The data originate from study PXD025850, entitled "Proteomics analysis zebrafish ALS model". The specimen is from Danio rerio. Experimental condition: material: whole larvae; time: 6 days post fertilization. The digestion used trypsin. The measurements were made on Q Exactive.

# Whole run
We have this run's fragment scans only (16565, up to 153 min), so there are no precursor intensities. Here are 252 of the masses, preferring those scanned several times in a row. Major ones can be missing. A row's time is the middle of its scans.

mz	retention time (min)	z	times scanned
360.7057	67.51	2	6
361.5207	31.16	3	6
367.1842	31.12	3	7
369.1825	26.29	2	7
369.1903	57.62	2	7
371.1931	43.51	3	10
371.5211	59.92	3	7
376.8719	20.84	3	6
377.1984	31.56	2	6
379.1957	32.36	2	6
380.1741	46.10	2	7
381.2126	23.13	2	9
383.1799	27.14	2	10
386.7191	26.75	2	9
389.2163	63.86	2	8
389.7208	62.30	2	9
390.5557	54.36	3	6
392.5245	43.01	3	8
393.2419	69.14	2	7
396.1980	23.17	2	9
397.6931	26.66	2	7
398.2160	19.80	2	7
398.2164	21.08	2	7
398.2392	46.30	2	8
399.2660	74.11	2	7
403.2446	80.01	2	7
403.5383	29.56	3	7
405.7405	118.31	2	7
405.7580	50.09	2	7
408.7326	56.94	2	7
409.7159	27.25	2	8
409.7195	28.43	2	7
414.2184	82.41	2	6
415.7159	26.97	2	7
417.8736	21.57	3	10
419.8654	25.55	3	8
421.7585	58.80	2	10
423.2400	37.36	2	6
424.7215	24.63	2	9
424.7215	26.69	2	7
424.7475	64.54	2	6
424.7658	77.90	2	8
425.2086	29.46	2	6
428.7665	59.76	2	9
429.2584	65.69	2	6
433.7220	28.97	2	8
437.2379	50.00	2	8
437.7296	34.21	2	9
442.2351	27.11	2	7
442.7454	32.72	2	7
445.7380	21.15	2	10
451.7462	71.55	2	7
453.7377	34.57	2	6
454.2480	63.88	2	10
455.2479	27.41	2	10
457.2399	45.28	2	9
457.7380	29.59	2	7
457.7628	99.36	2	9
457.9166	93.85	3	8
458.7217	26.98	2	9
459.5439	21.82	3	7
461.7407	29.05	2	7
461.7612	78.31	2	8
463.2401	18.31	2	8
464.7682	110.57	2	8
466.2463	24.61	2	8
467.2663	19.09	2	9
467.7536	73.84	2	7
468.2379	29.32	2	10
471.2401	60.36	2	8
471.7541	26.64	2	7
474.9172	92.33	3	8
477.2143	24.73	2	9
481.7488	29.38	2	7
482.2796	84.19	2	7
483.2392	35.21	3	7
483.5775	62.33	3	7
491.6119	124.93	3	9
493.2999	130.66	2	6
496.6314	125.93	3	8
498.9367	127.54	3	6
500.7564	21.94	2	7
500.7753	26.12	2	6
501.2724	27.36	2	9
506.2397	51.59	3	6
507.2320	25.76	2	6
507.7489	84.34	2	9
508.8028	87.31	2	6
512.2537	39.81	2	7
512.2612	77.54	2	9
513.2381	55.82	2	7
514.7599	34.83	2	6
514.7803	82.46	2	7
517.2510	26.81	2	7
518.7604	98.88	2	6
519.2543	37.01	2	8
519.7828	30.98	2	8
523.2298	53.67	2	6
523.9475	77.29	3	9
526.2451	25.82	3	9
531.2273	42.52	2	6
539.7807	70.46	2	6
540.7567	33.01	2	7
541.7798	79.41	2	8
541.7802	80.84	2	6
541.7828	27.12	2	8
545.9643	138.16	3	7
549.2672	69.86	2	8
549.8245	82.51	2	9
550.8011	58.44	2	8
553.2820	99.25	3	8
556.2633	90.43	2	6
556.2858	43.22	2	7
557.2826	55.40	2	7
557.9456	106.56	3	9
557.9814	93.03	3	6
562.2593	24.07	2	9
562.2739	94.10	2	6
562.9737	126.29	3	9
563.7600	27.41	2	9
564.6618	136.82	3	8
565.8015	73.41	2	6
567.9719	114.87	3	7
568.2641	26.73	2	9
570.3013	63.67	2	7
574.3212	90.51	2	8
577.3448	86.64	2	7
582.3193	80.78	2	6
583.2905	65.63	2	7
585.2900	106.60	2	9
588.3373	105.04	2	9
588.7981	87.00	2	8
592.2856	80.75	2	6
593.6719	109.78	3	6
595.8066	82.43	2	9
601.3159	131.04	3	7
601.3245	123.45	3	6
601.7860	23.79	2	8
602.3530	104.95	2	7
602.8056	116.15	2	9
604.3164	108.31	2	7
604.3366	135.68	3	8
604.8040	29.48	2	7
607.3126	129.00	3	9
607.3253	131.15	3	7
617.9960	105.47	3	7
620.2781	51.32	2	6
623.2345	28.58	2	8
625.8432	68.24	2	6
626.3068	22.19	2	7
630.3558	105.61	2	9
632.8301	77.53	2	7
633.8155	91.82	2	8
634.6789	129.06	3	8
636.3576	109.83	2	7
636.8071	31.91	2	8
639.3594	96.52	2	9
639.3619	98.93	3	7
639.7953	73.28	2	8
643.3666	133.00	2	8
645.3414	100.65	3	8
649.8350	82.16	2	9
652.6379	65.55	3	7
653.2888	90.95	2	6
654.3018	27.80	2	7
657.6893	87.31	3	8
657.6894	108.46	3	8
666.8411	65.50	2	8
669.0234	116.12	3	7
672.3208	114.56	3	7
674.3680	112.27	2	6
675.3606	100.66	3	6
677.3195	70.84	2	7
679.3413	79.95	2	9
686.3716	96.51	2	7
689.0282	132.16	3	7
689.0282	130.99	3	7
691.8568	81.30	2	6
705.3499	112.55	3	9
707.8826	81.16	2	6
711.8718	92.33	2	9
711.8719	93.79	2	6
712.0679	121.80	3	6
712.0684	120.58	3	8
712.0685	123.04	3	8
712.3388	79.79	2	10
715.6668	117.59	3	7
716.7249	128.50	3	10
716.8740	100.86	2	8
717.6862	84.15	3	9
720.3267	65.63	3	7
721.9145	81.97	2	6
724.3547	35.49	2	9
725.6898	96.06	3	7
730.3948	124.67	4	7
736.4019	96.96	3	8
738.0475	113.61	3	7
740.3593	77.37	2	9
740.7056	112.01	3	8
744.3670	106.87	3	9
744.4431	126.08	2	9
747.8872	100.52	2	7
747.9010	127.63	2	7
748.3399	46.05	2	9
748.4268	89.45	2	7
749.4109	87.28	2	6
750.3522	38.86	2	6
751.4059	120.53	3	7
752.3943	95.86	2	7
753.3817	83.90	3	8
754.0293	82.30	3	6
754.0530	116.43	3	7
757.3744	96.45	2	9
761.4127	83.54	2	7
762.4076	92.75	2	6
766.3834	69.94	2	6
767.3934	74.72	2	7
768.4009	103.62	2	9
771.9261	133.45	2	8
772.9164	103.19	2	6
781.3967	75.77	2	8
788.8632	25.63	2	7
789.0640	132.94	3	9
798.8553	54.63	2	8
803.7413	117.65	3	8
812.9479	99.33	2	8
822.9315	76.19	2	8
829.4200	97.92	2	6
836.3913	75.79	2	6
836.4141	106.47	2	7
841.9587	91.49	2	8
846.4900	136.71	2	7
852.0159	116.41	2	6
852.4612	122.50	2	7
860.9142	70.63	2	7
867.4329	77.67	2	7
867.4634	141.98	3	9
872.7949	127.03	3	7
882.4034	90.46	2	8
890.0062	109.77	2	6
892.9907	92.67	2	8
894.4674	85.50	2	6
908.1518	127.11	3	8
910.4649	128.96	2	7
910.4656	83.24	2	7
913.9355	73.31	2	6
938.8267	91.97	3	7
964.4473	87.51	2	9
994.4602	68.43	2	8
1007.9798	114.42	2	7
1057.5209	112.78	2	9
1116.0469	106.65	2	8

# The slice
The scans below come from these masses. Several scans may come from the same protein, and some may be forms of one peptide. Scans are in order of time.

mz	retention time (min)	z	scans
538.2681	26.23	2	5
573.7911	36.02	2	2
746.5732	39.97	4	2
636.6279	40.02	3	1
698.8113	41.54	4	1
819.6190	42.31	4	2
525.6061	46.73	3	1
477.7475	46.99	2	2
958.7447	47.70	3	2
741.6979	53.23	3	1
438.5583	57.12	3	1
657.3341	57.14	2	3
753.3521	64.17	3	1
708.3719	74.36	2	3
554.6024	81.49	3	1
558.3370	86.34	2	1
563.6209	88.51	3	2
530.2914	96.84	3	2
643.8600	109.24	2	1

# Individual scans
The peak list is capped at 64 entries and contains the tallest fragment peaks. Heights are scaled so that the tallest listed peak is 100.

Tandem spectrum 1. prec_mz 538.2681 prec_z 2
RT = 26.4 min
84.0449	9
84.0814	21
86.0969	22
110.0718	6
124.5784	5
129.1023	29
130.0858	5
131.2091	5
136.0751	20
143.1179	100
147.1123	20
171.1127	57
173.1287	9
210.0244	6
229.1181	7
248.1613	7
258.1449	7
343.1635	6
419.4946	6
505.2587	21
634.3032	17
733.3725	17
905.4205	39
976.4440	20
Possible identities:
  VAGDVETQEK, very strong
Fragment ions:
ion	m/z
a2	143.12
b2	171.11
y8	905.42
y1-H2O	129.10
imm(K-NH3)	84.08
y4	505.26
y1	147.11
y5	634.30
y6	733.37
imm(E-H2O)	84.04
internal VE	229.12
y2-H2O	258.14
b4	343.16
y1-NH3	130.09

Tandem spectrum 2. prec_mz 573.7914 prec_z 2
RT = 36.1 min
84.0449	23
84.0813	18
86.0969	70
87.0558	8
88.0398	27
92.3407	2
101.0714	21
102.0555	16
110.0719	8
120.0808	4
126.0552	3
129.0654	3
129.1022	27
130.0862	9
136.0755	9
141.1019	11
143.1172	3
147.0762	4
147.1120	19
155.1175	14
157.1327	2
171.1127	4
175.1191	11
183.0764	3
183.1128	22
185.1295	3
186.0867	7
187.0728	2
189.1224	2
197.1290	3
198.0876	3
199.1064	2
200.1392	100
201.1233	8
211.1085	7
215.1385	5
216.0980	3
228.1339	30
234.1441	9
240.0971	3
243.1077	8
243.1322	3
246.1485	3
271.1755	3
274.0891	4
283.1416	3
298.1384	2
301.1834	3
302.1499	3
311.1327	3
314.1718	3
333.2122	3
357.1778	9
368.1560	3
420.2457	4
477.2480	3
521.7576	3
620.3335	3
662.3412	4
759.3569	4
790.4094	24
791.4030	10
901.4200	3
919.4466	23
Possible identities:
  NLEGANQSVSK, very strong
Fragment ions:
ion	m/z
a2	200.14
imm(L/I)	86.10
b2	228.13
y1-H2O	129.10
y8	790.41
y9	919.45
imm(E-H2O)	84.04
imm(Q)	101.07
y1	147.11
imm(K-NH3)	84.08
imm(E)	102.06
y2	234.14
b3	357.18
y1-NH3	130.09
internal NQ	243.11
a1	87.06
b2-NH3	211.11
internal AN	186.09
internal LE-CO	215.14
y6	662.34
y4	420.25
y3	333.21
internal LE	243.13
internal QS-H2O	198.09
internal GA	129.07
internal QS	216.10
internal EG	187.07

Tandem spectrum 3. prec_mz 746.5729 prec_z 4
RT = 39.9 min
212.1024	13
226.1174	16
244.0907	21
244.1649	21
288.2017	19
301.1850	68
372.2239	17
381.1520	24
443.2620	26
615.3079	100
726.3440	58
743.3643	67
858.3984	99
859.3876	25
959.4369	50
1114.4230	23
Possible identities:
  DQHTEDTTGEEQDKAPNQTDQGDAAGPK, strong
Fragment ions:
ion	m/z
y7	615.31
y9	858.40
y3	301.19
y8	743.36
y8-NH3	726.34
y10	959.44
y5	443.26
b3	381.15
b10	1114.42
b2	244.09
y2	244.16
y4	372.22
internal AGP	226.12
internal PN	212.10

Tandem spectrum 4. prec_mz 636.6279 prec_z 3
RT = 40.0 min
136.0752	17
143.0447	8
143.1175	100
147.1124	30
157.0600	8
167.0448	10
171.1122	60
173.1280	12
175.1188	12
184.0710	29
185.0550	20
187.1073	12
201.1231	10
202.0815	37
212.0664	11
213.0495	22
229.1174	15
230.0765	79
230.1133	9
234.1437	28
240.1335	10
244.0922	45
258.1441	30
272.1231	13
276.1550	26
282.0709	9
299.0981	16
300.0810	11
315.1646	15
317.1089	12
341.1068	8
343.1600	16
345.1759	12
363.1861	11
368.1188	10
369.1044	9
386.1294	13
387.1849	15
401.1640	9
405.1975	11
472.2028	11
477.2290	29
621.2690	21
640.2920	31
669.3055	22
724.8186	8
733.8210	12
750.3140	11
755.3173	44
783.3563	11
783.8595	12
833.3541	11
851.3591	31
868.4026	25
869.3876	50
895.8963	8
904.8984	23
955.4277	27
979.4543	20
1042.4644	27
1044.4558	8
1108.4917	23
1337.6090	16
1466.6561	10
Against scan 1, the neutral mass is about 832.34 Da heavier. The peaks in common include scan 1's b2, b4 and y1. Moved by the same mass: that scan's y4 to 1337.61 (y11 here), y5 to 1466.66 (y12 here).
Possible identities:
  VAGDVETQEKTESEEEK, very strong
Fragment ions:
ion	m/z
a2	143.12
b2	171.11
y15 2+	869.39
internal AGD	244.09
y7	851.36
y2-H2O	258.14
y1	147.11
y2	276.16
y16 2+	904.90
y9	1108.49
y11 2+	669.31
y5	621.27
y8	979.45
y11	1337.61
b4	343.16
a4	315.16
y3-H2O	387.18
internal VE	229.12
internal GDV	272.12
y13 2+ isotope	783.86
y12 2+	733.82
y7-H2O	833.35
y3	405.20
y6	750.31
y13 2+	783.36
y12	1466.66
internal VE-CO	201.12
internal TQ	230.11
internal GDVE	401.16
y16-H2O 2+	895.90
y12-H2O 2+	724.82

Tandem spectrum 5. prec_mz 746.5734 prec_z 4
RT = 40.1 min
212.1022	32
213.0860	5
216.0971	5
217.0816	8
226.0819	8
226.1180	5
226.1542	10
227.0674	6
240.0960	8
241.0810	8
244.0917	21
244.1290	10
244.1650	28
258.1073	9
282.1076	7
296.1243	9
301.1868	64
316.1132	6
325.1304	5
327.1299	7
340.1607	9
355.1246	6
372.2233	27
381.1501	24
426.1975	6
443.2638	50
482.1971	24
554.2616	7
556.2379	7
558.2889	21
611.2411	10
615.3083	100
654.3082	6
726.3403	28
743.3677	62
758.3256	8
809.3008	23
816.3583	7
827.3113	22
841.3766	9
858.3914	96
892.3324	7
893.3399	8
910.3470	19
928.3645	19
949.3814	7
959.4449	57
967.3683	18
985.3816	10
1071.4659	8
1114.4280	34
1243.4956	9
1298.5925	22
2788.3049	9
Same precursor as scan 3 and at about the same time. The peaks in common include scan 3's y2, y3, y4, y5, y7, y8, y9 and y10.
Possible identities:
  DQHTEDTTGEEQDKAPNQTDQGDAAGPK, very strong
Fragment ions:
ion	m/z
y7	615.31
y9	858.39
y3	301.19
y8	743.37
y10	959.44
y5	443.26
b10	1114.43
internal PN	212.10
y8-NH3	726.34
y2	244.17
y4	372.22
b4	482.20
b3	381.15
b7-H2O	809.30
y13	1298.59
b7	827.31
y6	558.29
b2	244.09
b8-H2O	910.35
b8	928.36
b9-H2O	967.37
b9	985.38
b5	611.24
internal DK	244.13
y2-H2O	226.15
internal PNQ	340.16
internal EQ	258.11
y9-NH3	841.38
b2-H2O	226.08
internal EQ-H2O	240.10
internal DT	217.08
internal PNQTD	556.24
b2-NH3	227.07
b6-NH3 2+	355.12
internal GEE	316.11
a2	216.10
internal AGP	226.12

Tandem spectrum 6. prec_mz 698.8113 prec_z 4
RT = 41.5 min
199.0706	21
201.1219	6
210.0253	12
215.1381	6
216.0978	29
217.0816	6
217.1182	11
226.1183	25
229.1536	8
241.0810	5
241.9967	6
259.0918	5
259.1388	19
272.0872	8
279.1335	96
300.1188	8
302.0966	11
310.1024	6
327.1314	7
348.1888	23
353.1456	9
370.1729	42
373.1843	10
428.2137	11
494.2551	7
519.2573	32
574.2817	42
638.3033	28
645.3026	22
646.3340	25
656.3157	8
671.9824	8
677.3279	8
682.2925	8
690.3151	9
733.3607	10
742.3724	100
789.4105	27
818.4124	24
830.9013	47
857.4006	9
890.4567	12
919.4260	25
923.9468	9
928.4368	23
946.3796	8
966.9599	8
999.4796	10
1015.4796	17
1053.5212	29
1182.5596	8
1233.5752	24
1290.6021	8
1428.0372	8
Possible identities:
  SSDGEESAPSGQPSDKPHAADPAPESGGK, strong
Fragment ions:
ion	m/z
y8	742.37
y6-NH3 2+	279.13
y17 2+	830.90
internal PSGQ	370.17
y6	574.28
internal QP	226.12
y13	1233.58
y10	928.44
y4	348.19
internal ES-H2O	199.07
y21 2+	1015.48
internal PSDK	428.21
internal DGE	302.10
y11	999.48
y9	857.40
y21 3+	677.33
y20 2+	966.96
b3-H2O	272.09
internal PSD	300.12
internal ES	217.08
internal EE-H2O	241.08
internal EE	259.09

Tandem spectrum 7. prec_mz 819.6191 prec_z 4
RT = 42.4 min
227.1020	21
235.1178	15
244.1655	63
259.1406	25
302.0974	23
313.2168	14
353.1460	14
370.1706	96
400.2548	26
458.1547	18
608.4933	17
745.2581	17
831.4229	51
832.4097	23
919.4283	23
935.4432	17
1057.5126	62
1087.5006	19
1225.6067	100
Compared with scan 6, this peptide measures about 483.23 Da heavier. Moved by the same mass: scan 6's y4 to 831.42 (y8 here), y6 to 1057.51 (y10 here), y8 to 1225.61 (y12 here).
Possible identities:
  SSDGEESAPSGQPSDKPHAADPAPESGGKEEPK, weak
Fragment ions:
ion	m/z
y12	1225.61
internal PSGQ	370.17
y2	244.17
y10	1057.51
y8	831.42
internal DGE	302.10
internal PE	227.10
b5-H2O	458.15
b8-H2O	745.26
internal PH	235.12

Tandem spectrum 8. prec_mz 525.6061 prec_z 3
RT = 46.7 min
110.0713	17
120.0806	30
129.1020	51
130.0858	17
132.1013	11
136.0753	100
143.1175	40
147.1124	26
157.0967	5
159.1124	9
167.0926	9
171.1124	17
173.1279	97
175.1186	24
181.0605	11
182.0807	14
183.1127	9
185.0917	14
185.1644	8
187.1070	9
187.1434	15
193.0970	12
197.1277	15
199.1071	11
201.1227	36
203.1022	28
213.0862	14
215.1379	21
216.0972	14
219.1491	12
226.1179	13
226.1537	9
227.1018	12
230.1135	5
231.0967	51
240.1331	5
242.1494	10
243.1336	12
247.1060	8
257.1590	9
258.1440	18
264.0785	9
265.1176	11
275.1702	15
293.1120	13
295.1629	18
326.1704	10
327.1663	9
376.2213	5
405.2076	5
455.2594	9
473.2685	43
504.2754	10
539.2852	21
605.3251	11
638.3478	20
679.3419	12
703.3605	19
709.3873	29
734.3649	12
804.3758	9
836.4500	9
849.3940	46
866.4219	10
Possible identities:
  KPSPEVAYTEPTQK, very strong
Fragment ions:
ion	m/z
imm(Y)	136.08
y1-H2O	129.10
y7-NH3	849.39
y4	473.27
b7	709.39
y1	147.11
b5	539.29
b6	638.35
y6	703.36
y2-NH3	258.14
y1-NH3	130.09
y2	275.17
internal PEV	326.17
y7	866.42
y2-H2O	257.16
b2	226.15
internal PTQ	327.17
y4-H2O	455.26
y3	376.22
b3 2+	157.10

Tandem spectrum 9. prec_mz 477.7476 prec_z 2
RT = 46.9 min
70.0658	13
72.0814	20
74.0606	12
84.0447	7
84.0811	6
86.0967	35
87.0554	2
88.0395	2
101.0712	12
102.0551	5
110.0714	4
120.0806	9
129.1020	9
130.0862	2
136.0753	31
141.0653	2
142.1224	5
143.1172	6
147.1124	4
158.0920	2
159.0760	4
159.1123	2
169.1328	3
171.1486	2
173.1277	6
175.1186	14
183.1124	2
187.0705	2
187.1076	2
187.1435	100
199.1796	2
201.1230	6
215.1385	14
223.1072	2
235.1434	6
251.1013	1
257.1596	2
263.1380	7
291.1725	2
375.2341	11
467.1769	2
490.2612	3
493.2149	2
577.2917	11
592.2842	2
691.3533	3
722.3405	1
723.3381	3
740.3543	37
Possible identities:
  TIYSDTVR, very strong
Fragment ions:
ion	m/z
a2	187.14
y6	740.35
imm(L/I)	86.10
imm(Y)	136.08
imm(V)	72.08
b2	215.14
y1	175.12
a1	74.06
y3	375.23
y5	577.29
internal TV-CO	173.13
internal TV	201.12
y4	490.26
imm(D)	88.04
y1-NH3	158.09
internal TV-H2O	183.11
internal YS-CO	223.11
internal YSDT	467.18
y2-NH3	257.16
internal YS	251.10
y6-H2O	722.34

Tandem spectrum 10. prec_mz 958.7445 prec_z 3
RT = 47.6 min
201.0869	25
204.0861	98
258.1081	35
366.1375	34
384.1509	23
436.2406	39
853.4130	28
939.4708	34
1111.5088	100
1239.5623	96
Possible identities:
  STEESKDAEGAEGGSAEGAGDSSTLDSTTK, weak
Fragment ions:
ion	m/z
y11	1111.51
y13	1239.56
y4	436.24
internal AEG	258.11
y9	939.47
internal AE	201.09

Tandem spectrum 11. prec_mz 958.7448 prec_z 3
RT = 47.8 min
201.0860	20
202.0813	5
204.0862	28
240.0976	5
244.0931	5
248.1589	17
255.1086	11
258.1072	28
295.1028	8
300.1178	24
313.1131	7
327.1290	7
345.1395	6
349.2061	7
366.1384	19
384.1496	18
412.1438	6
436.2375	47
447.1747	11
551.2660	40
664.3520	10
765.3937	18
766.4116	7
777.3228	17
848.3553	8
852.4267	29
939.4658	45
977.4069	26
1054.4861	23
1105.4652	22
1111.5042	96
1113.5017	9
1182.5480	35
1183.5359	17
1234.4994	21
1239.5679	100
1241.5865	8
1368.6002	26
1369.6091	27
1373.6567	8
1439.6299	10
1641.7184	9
Possible identities:
  STEESKDAEGAEGGSAEGAGDSSTLDSTTK, very strong
Fragment ions:
ion	m/z
y13	1239.57
y11	1111.50
y4	436.24
y9	939.47
y5	551.27
y12	1182.55
y8	852.43
internal AEG	258.11
y14 isotope	1369.61
y14	1368.60
b9	977.41
b3-H2O	300.12
y10	1054.49
b11	1105.47
b12	1234.50
internal AE	201.09
y7	765.39
y2	248.16
b7	777.32
b4	447.17
y15	1439.63
y6	664.35
b8	848.36
y3	349.21
internal GSAE	345.14
internal GGS	202.08
internal AEG-H2O	240.10
internal EGG	244.09

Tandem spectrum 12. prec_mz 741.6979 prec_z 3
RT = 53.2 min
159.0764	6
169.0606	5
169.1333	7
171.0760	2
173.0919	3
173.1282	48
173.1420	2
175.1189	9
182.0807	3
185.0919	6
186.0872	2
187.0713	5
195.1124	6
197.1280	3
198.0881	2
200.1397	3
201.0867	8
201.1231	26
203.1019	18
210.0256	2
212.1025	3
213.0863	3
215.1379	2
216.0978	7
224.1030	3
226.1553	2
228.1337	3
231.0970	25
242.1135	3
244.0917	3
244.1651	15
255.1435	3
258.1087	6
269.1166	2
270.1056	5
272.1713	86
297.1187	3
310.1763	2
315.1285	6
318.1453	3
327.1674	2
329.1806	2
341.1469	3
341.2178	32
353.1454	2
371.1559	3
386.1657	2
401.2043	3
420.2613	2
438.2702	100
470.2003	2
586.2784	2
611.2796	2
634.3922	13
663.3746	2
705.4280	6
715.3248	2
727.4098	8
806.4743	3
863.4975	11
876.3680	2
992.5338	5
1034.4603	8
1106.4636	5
Possible identities:
  TVAEGQEGAEGTTEGTAPVPPPK, very strong
Fragment ions:
ion	m/z
y4	438.27
a2	173.13
y3	341.22
b2	201.12
internal TE	231.10
internal TT	203.10
y2	244.17
y6	634.39
y9	863.50
internal AE	201.09
internal PV-CO	169.13
internal PP	195.11
y7	705.43
internal TT-H2O	185.09
internal EGQ	315.13
internal GT	159.08
internal QE	258.11
y10	992.53
internal EG-H2O	169.06
internal EG	187.07
b4	401.20
internal PV	197.13
internal TE-H2O	213.09
internal TA	173.09
y8	806.47
internal EGQ-H2O	297.12
b6	586.28
y4-H2O	420.26
internal GQ	186.09
internal GTAP	327.17
y2-H2O	226.16
b7	715.32
internal AEGQ	386.17

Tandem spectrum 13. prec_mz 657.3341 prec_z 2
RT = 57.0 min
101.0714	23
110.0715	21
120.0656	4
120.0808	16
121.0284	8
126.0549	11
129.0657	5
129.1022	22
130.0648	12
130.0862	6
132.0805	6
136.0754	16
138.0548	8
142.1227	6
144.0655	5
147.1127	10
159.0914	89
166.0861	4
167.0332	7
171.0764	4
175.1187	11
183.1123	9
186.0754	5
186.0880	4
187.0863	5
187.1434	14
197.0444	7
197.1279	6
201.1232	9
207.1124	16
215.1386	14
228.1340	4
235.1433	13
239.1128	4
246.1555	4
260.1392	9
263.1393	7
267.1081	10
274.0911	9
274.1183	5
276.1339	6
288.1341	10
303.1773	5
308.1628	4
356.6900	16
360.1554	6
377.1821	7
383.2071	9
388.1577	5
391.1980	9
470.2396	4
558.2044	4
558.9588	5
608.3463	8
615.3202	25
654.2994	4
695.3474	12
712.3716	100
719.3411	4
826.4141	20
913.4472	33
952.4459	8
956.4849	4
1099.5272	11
Possible identities:
  ITWSNPPSQGAR, very strong
Fragment ions:
ion	m/z
y7	712.37
imm(W)	159.09
y9	913.45
y6	615.32
imm(Q)	101.07
y8	826.41
y7 2+	356.69
a2	187.14
b2	215.14
y7-NH3	695.35
y10	1099.53
y1	175.12
internal TW	288.13
b3-H2O	383.21
internal TW-CO	260.14
b2-H2O	197.13
internal WS	274.12
internal WSN	388.16
y3	303.18
internal GA	129.07
b4-H2O	470.24
y2	246.16
y6 2+	308.16
internal QG	186.09

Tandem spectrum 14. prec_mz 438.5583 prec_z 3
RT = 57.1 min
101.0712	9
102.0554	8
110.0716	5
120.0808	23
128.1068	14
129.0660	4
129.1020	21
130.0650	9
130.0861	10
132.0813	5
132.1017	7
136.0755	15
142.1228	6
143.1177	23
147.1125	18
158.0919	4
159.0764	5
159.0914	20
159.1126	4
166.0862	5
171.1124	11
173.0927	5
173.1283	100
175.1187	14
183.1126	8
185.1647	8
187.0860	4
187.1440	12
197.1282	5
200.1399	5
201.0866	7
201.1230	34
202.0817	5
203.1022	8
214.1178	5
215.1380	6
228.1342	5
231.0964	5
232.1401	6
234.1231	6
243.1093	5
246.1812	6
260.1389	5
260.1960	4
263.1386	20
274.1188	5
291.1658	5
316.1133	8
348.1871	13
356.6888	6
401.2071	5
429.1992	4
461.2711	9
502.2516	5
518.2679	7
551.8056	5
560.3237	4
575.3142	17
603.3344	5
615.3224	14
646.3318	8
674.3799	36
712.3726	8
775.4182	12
The same neutral mass as scan 13, in a different charge state and at about the same time. Recurring here: scan 13's b2, y1, y6, y7 and y7 2+.
Possible identities:
  ITWSNPPSQGAR, strong
Fragment ions:
ion	m/z
imm(W)	159.09
y1	175.12
y6	615.32
a2	187.14
imm(Q)	101.07
y7	712.37
y5	518.27
y7 2+	356.69
b2	215.14
b2-H2O	197.13
y1-NH3	158.09

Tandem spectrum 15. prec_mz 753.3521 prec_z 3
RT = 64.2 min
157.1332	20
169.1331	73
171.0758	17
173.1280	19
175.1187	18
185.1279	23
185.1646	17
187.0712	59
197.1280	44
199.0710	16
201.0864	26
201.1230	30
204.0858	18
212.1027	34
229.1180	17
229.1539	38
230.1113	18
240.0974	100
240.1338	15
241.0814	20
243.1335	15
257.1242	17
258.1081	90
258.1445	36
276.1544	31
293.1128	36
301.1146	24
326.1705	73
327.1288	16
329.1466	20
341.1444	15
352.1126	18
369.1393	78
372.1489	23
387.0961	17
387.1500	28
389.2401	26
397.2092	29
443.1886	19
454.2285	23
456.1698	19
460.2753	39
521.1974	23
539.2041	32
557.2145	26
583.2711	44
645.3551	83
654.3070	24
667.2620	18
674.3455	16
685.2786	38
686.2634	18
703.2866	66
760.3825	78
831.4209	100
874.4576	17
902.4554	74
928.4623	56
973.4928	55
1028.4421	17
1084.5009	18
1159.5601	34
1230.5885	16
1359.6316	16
Possible identities:
  EQESTQPVEAGEAAADGQAIEK, very strong
Fragment ions:
ion	m/z
y8	831.42
b2-H2O	240.10
b2	258.11
y6	645.36
b3-H2O	369.14
y7	760.38
y9	902.46
internal PVE	326.17
internal PV-CO	169.13
b6	703.29
internal GE	187.07
y10	973.49
internal PV	197.13
internal PVEAGE	583.27
y4	460.28
b6-H2O	685.28
y2-H2O	258.14
y12	1159.56
y2	276.15
internal VE-CO	201.12
internal PVEA	397.21
b3	387.15
internal EA	201.09
y3	389.24
b5-H2O	557.21
internal DGQ	301.11
internal QPVE	454.23
internal AI	185.13
internal ADGQ	372.15
b2-NH3	241.08
internal AGEA	329.15
internal AI-CO	157.13
b4-H2O	456.17
a2	230.11
b6-NH3	686.26
b9	1028.44
internal GQA	257.12
internal VE	229.12
y13	1230.59
y14	1359.63
internal IE	243.13

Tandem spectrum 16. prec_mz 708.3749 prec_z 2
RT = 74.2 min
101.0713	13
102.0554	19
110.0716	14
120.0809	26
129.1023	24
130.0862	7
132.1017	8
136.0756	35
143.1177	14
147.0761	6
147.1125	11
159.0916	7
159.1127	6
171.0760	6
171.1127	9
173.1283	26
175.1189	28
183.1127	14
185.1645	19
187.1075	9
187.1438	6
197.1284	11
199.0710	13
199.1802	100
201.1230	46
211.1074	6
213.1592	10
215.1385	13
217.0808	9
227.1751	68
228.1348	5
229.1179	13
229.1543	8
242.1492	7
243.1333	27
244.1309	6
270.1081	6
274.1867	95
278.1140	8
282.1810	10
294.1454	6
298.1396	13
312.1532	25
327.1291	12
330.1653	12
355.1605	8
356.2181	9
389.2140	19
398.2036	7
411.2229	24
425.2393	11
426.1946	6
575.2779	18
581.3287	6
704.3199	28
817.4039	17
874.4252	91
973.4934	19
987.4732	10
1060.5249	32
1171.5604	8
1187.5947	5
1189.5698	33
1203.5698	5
Possible identities:
  ILESVGIEADDVR, very strong
Fragment ions:
ion	m/z
a2	199.18
y2	274.19
y8	874.43
b2	227.18
y11	1189.57
y10	1060.52
y1	175.12
y6	704.32
internal LE	243.13
internal LES-H2O	312.15
y9	973.49
imm(E)	102.06
y3	389.21
y5	575.28
y7	817.40
internal GI-CO	143.12
internal ES-H2O	199.07
internal LE-CO	215.14
internal LES	330.17
b4-H2O	425.24
b3	356.22
internal SV	187.11
internal GI	171.11
internal ES	217.08
y11-H2O	1171.56
b6-H2O	581.33
internal SV-CO	159.11
internal SVG	244.13

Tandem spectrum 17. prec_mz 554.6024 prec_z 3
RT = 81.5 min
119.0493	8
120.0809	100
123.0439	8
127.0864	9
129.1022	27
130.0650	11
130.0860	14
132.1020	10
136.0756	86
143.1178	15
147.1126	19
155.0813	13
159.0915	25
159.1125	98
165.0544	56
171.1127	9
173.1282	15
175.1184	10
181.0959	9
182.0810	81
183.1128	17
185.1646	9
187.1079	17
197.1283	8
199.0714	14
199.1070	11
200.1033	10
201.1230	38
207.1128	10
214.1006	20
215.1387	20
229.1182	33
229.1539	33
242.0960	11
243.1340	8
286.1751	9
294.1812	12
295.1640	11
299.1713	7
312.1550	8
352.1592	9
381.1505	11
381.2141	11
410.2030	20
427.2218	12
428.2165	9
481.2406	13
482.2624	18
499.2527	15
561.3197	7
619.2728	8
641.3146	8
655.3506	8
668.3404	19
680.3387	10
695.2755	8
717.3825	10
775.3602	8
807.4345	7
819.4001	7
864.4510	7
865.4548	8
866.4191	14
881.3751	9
Possible identities:
  SVDQHANEIWTSFK, very strong
Fragment ions:
ion	m/z
imm(F)	120.08
a2	159.11
y1-H2O	129.10
imm(W)	159.09
y1	147.11
y5	668.34
y4	482.26
b2	187.11
y1-NH3	130.09
y2	294.18
y3	381.21
internal DQH	381.15
internal ANEI	428.22
b8	881.38

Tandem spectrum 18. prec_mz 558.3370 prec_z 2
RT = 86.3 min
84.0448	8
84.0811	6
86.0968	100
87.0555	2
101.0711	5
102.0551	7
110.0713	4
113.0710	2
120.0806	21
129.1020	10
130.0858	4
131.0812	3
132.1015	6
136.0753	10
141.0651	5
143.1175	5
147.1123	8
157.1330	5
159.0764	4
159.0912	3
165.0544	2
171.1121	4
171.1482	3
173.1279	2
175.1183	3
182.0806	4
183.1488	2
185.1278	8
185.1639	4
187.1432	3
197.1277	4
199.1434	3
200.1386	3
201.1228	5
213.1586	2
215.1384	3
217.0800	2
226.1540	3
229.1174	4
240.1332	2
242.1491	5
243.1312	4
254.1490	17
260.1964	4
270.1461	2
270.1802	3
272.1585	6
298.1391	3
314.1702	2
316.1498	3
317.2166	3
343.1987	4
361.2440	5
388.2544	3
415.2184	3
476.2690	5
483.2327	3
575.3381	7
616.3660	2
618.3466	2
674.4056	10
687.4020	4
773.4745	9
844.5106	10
Possible identities:
  GTIAVVVDTLK, very strong
Fragment ions:
ion	m/z
imm(L/I)	86.10
b3-H2O	254.15
y6	674.41
y8	844.51
y1-H2O	129.10
y7	773.47
y1	147.11
internal IA	185.13
y5	575.34
imm(K-NH3)	84.08
b3	272.16
internal IA-CO	157.13
y3	361.24
internal AV-CO	143.12
b2-H2O	141.07
y4	476.27
internal AV	171.11
b4	343.20
y2	260.20
b2	159.08
y1-NH3	130.09
internal TI-H2O	197.13
internal TI-CO	187.14
internal VV	199.14
internal TI	215.14
internal VVDT	415.22
a2	131.08
internal VV-CO	171.15
internal VDT	316.15
internal AVV	270.18
internal VDT-H2O	298.14
internal VVD	314.17
internal DT	217.08

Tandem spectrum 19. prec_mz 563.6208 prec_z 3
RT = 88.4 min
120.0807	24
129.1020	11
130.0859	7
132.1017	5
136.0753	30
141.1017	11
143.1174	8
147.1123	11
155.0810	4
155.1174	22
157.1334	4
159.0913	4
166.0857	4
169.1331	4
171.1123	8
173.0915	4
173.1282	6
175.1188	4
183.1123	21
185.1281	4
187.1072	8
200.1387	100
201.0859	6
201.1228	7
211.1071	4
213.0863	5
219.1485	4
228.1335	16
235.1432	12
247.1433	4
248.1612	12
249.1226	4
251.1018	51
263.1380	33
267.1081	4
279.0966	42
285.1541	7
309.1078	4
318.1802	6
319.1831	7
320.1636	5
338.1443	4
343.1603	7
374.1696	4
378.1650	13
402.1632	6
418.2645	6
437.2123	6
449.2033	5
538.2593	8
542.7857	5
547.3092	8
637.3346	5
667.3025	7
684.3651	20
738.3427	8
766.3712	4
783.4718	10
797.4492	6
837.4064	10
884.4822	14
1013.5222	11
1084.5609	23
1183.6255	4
Possible identities:
  NIDYVAESIHEAVTK, very strong
Fragment ions:
ion	m/z
a2	200.14
imm(Y)	136.08
y10	1084.56
y6	684.37
b2	228.13
y8	884.48
internal DYV	378.17
y2	248.16
y1-H2O	129.10
y9	1013.52
y1	147.11
y5	547.31
y4-NH3 2+	201.12
b3	343.16
y1-NH3	130.09
internal HEAV	437.21
y7	797.45
y4	418.26
y10 2+	542.79
internal DYVA	449.20
b2-NH3	211.11
y11	1183.63
internal HEA	338.14

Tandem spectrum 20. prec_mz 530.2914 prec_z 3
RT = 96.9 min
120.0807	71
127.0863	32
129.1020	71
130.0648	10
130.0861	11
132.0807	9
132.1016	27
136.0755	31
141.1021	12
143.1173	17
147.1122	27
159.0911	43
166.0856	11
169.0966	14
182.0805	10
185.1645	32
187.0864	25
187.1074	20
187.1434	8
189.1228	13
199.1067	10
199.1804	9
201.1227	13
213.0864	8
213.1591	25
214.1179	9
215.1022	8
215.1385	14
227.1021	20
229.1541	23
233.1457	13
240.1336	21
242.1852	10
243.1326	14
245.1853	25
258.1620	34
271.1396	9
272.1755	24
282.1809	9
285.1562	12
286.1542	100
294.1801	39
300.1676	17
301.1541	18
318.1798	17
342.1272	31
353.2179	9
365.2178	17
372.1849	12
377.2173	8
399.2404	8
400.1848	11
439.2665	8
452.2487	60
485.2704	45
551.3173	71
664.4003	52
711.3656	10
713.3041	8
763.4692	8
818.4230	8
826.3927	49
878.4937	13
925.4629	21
Possible identities:
  LKGADPEDVIVSAFK, very strong
Fragment ions:
ion	m/z
imm(F)	120.08
y5	551.32
y1-H2O	129.10
y4	452.25
y6	664.40
b8	826.39
b5	485.27
y2	294.18
internal DPE	342.13
y1	147.11
b9	925.46
y3	365.22
y8	878.49
b3-H2O 2+	141.10
internal KGAD	372.18
y1-NH3	130.09
b2	242.19
b7	711.37
b4-NH3	353.22
b3-NH3	282.18
y7	763.47

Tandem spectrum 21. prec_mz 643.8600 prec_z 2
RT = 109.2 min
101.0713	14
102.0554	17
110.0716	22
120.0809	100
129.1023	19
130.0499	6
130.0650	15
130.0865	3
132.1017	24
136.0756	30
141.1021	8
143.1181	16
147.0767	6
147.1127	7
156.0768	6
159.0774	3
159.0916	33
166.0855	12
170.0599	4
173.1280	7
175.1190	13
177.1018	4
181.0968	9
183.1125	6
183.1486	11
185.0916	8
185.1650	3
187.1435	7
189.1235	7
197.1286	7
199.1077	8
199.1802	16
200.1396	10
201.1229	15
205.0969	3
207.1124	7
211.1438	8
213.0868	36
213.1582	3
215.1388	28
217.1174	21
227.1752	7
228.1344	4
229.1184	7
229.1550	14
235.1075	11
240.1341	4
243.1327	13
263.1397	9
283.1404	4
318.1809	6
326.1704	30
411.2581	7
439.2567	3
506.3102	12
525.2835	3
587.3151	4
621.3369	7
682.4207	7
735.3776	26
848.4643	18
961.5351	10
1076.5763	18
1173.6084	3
Possible identities:
  LPDLINDALFR, very strong
Fragment ions:
ion	m/z
imm(F)	120.08
b3	326.17
y6	735.38
y7	848.46
y9	1076.58
y1	175.12
y4	506.31
a2	183.15
y8	961.54
b2	211.14
a4	411.26
y5	621.34
y10 2+	587.32
b4	439.26
y10	1173.61

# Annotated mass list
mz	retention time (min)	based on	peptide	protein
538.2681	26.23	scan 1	VAGDVETQEK	si:ch211-137a8.4
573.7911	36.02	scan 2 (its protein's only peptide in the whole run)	NLEGANQSVSK	ddx42 (rests on one peptide)
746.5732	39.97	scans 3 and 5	DQHTEDTTGEEQDKAPNQTDQGDAAGPK	si:ch211-137a8.4
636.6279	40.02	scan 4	VAGDVETQEKTESEEEK	si:ch211-137a8.4
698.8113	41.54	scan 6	SSDGEESAPSGQPSDKPHAADPAPESGGK	si:ch211-137a8.4
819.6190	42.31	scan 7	SSDGEESAPSGQPSDKPHAADPAPESGGKEEPK (uncertain)	si:ch211-137a8.4, if the peptide is right
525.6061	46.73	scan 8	KPSPEVAYTEPTQK	cavin4b
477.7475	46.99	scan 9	TIYSDTVR	apoc2
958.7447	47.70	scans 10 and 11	STEESKDAEGAEGGSAEGAGDSSTLDSTTK	si:ch211-137a8.4
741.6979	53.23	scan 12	TVAEGQEGAEGTTEGTAPVPPPK	cavin4b
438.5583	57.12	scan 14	ITWSNPPSQGAR	got1
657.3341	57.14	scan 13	ITWSNPPSQGAR	got1
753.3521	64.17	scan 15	EQESTQPVEAGEAAADGQAIEK	si:ch211-137a8.4
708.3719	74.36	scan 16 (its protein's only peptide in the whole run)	ILESVGIEADDVR	rplp2b (rests on one peptide)
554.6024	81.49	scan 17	SVDQHANEIWTSFK	si:ch211-137a8.4
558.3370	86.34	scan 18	GTIAVVVDTLK	apoc2
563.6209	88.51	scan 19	NIDYVAESIHEAVTK	got1
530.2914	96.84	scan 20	LKGADPEDVIVSAFK	mylpfa (or a close relative)
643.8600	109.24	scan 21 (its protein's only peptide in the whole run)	LPDLINDALFR	nrxn3b (or a close relative) (rests on one peptide)

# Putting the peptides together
- Scans 1, 3, 4, 5, 6, 11, 15 and 17: 7 peptides of Enolase-phosphatase E1 (si:ch211-137a8.4, X1WH50). These scans cover residues 97-146, 262-291, 348-364, 375-388 and 516-544 of its 622 residues. Scans 7 and 10 may belong here too.
- Scans 8 and 12: 2 peptides of Caveolae-associated protein 4b (cavin4b, Q5PQY9). These scans cover residues 257-279 and 282-295 of its 318 residues.
- Scans 9 and 18: 2 peptides of Apolipoprotein C-II (apoc2, E9QEQ1). These scans cover residues 32-42 and 70-77 of its 100 residues.
- Scans 13, 14 and 19: 2 peptides of Aspartate aminotransferase (got1, Q7ZUW8). These scans cover residues 291-302 and 394-408 of its 410 residues.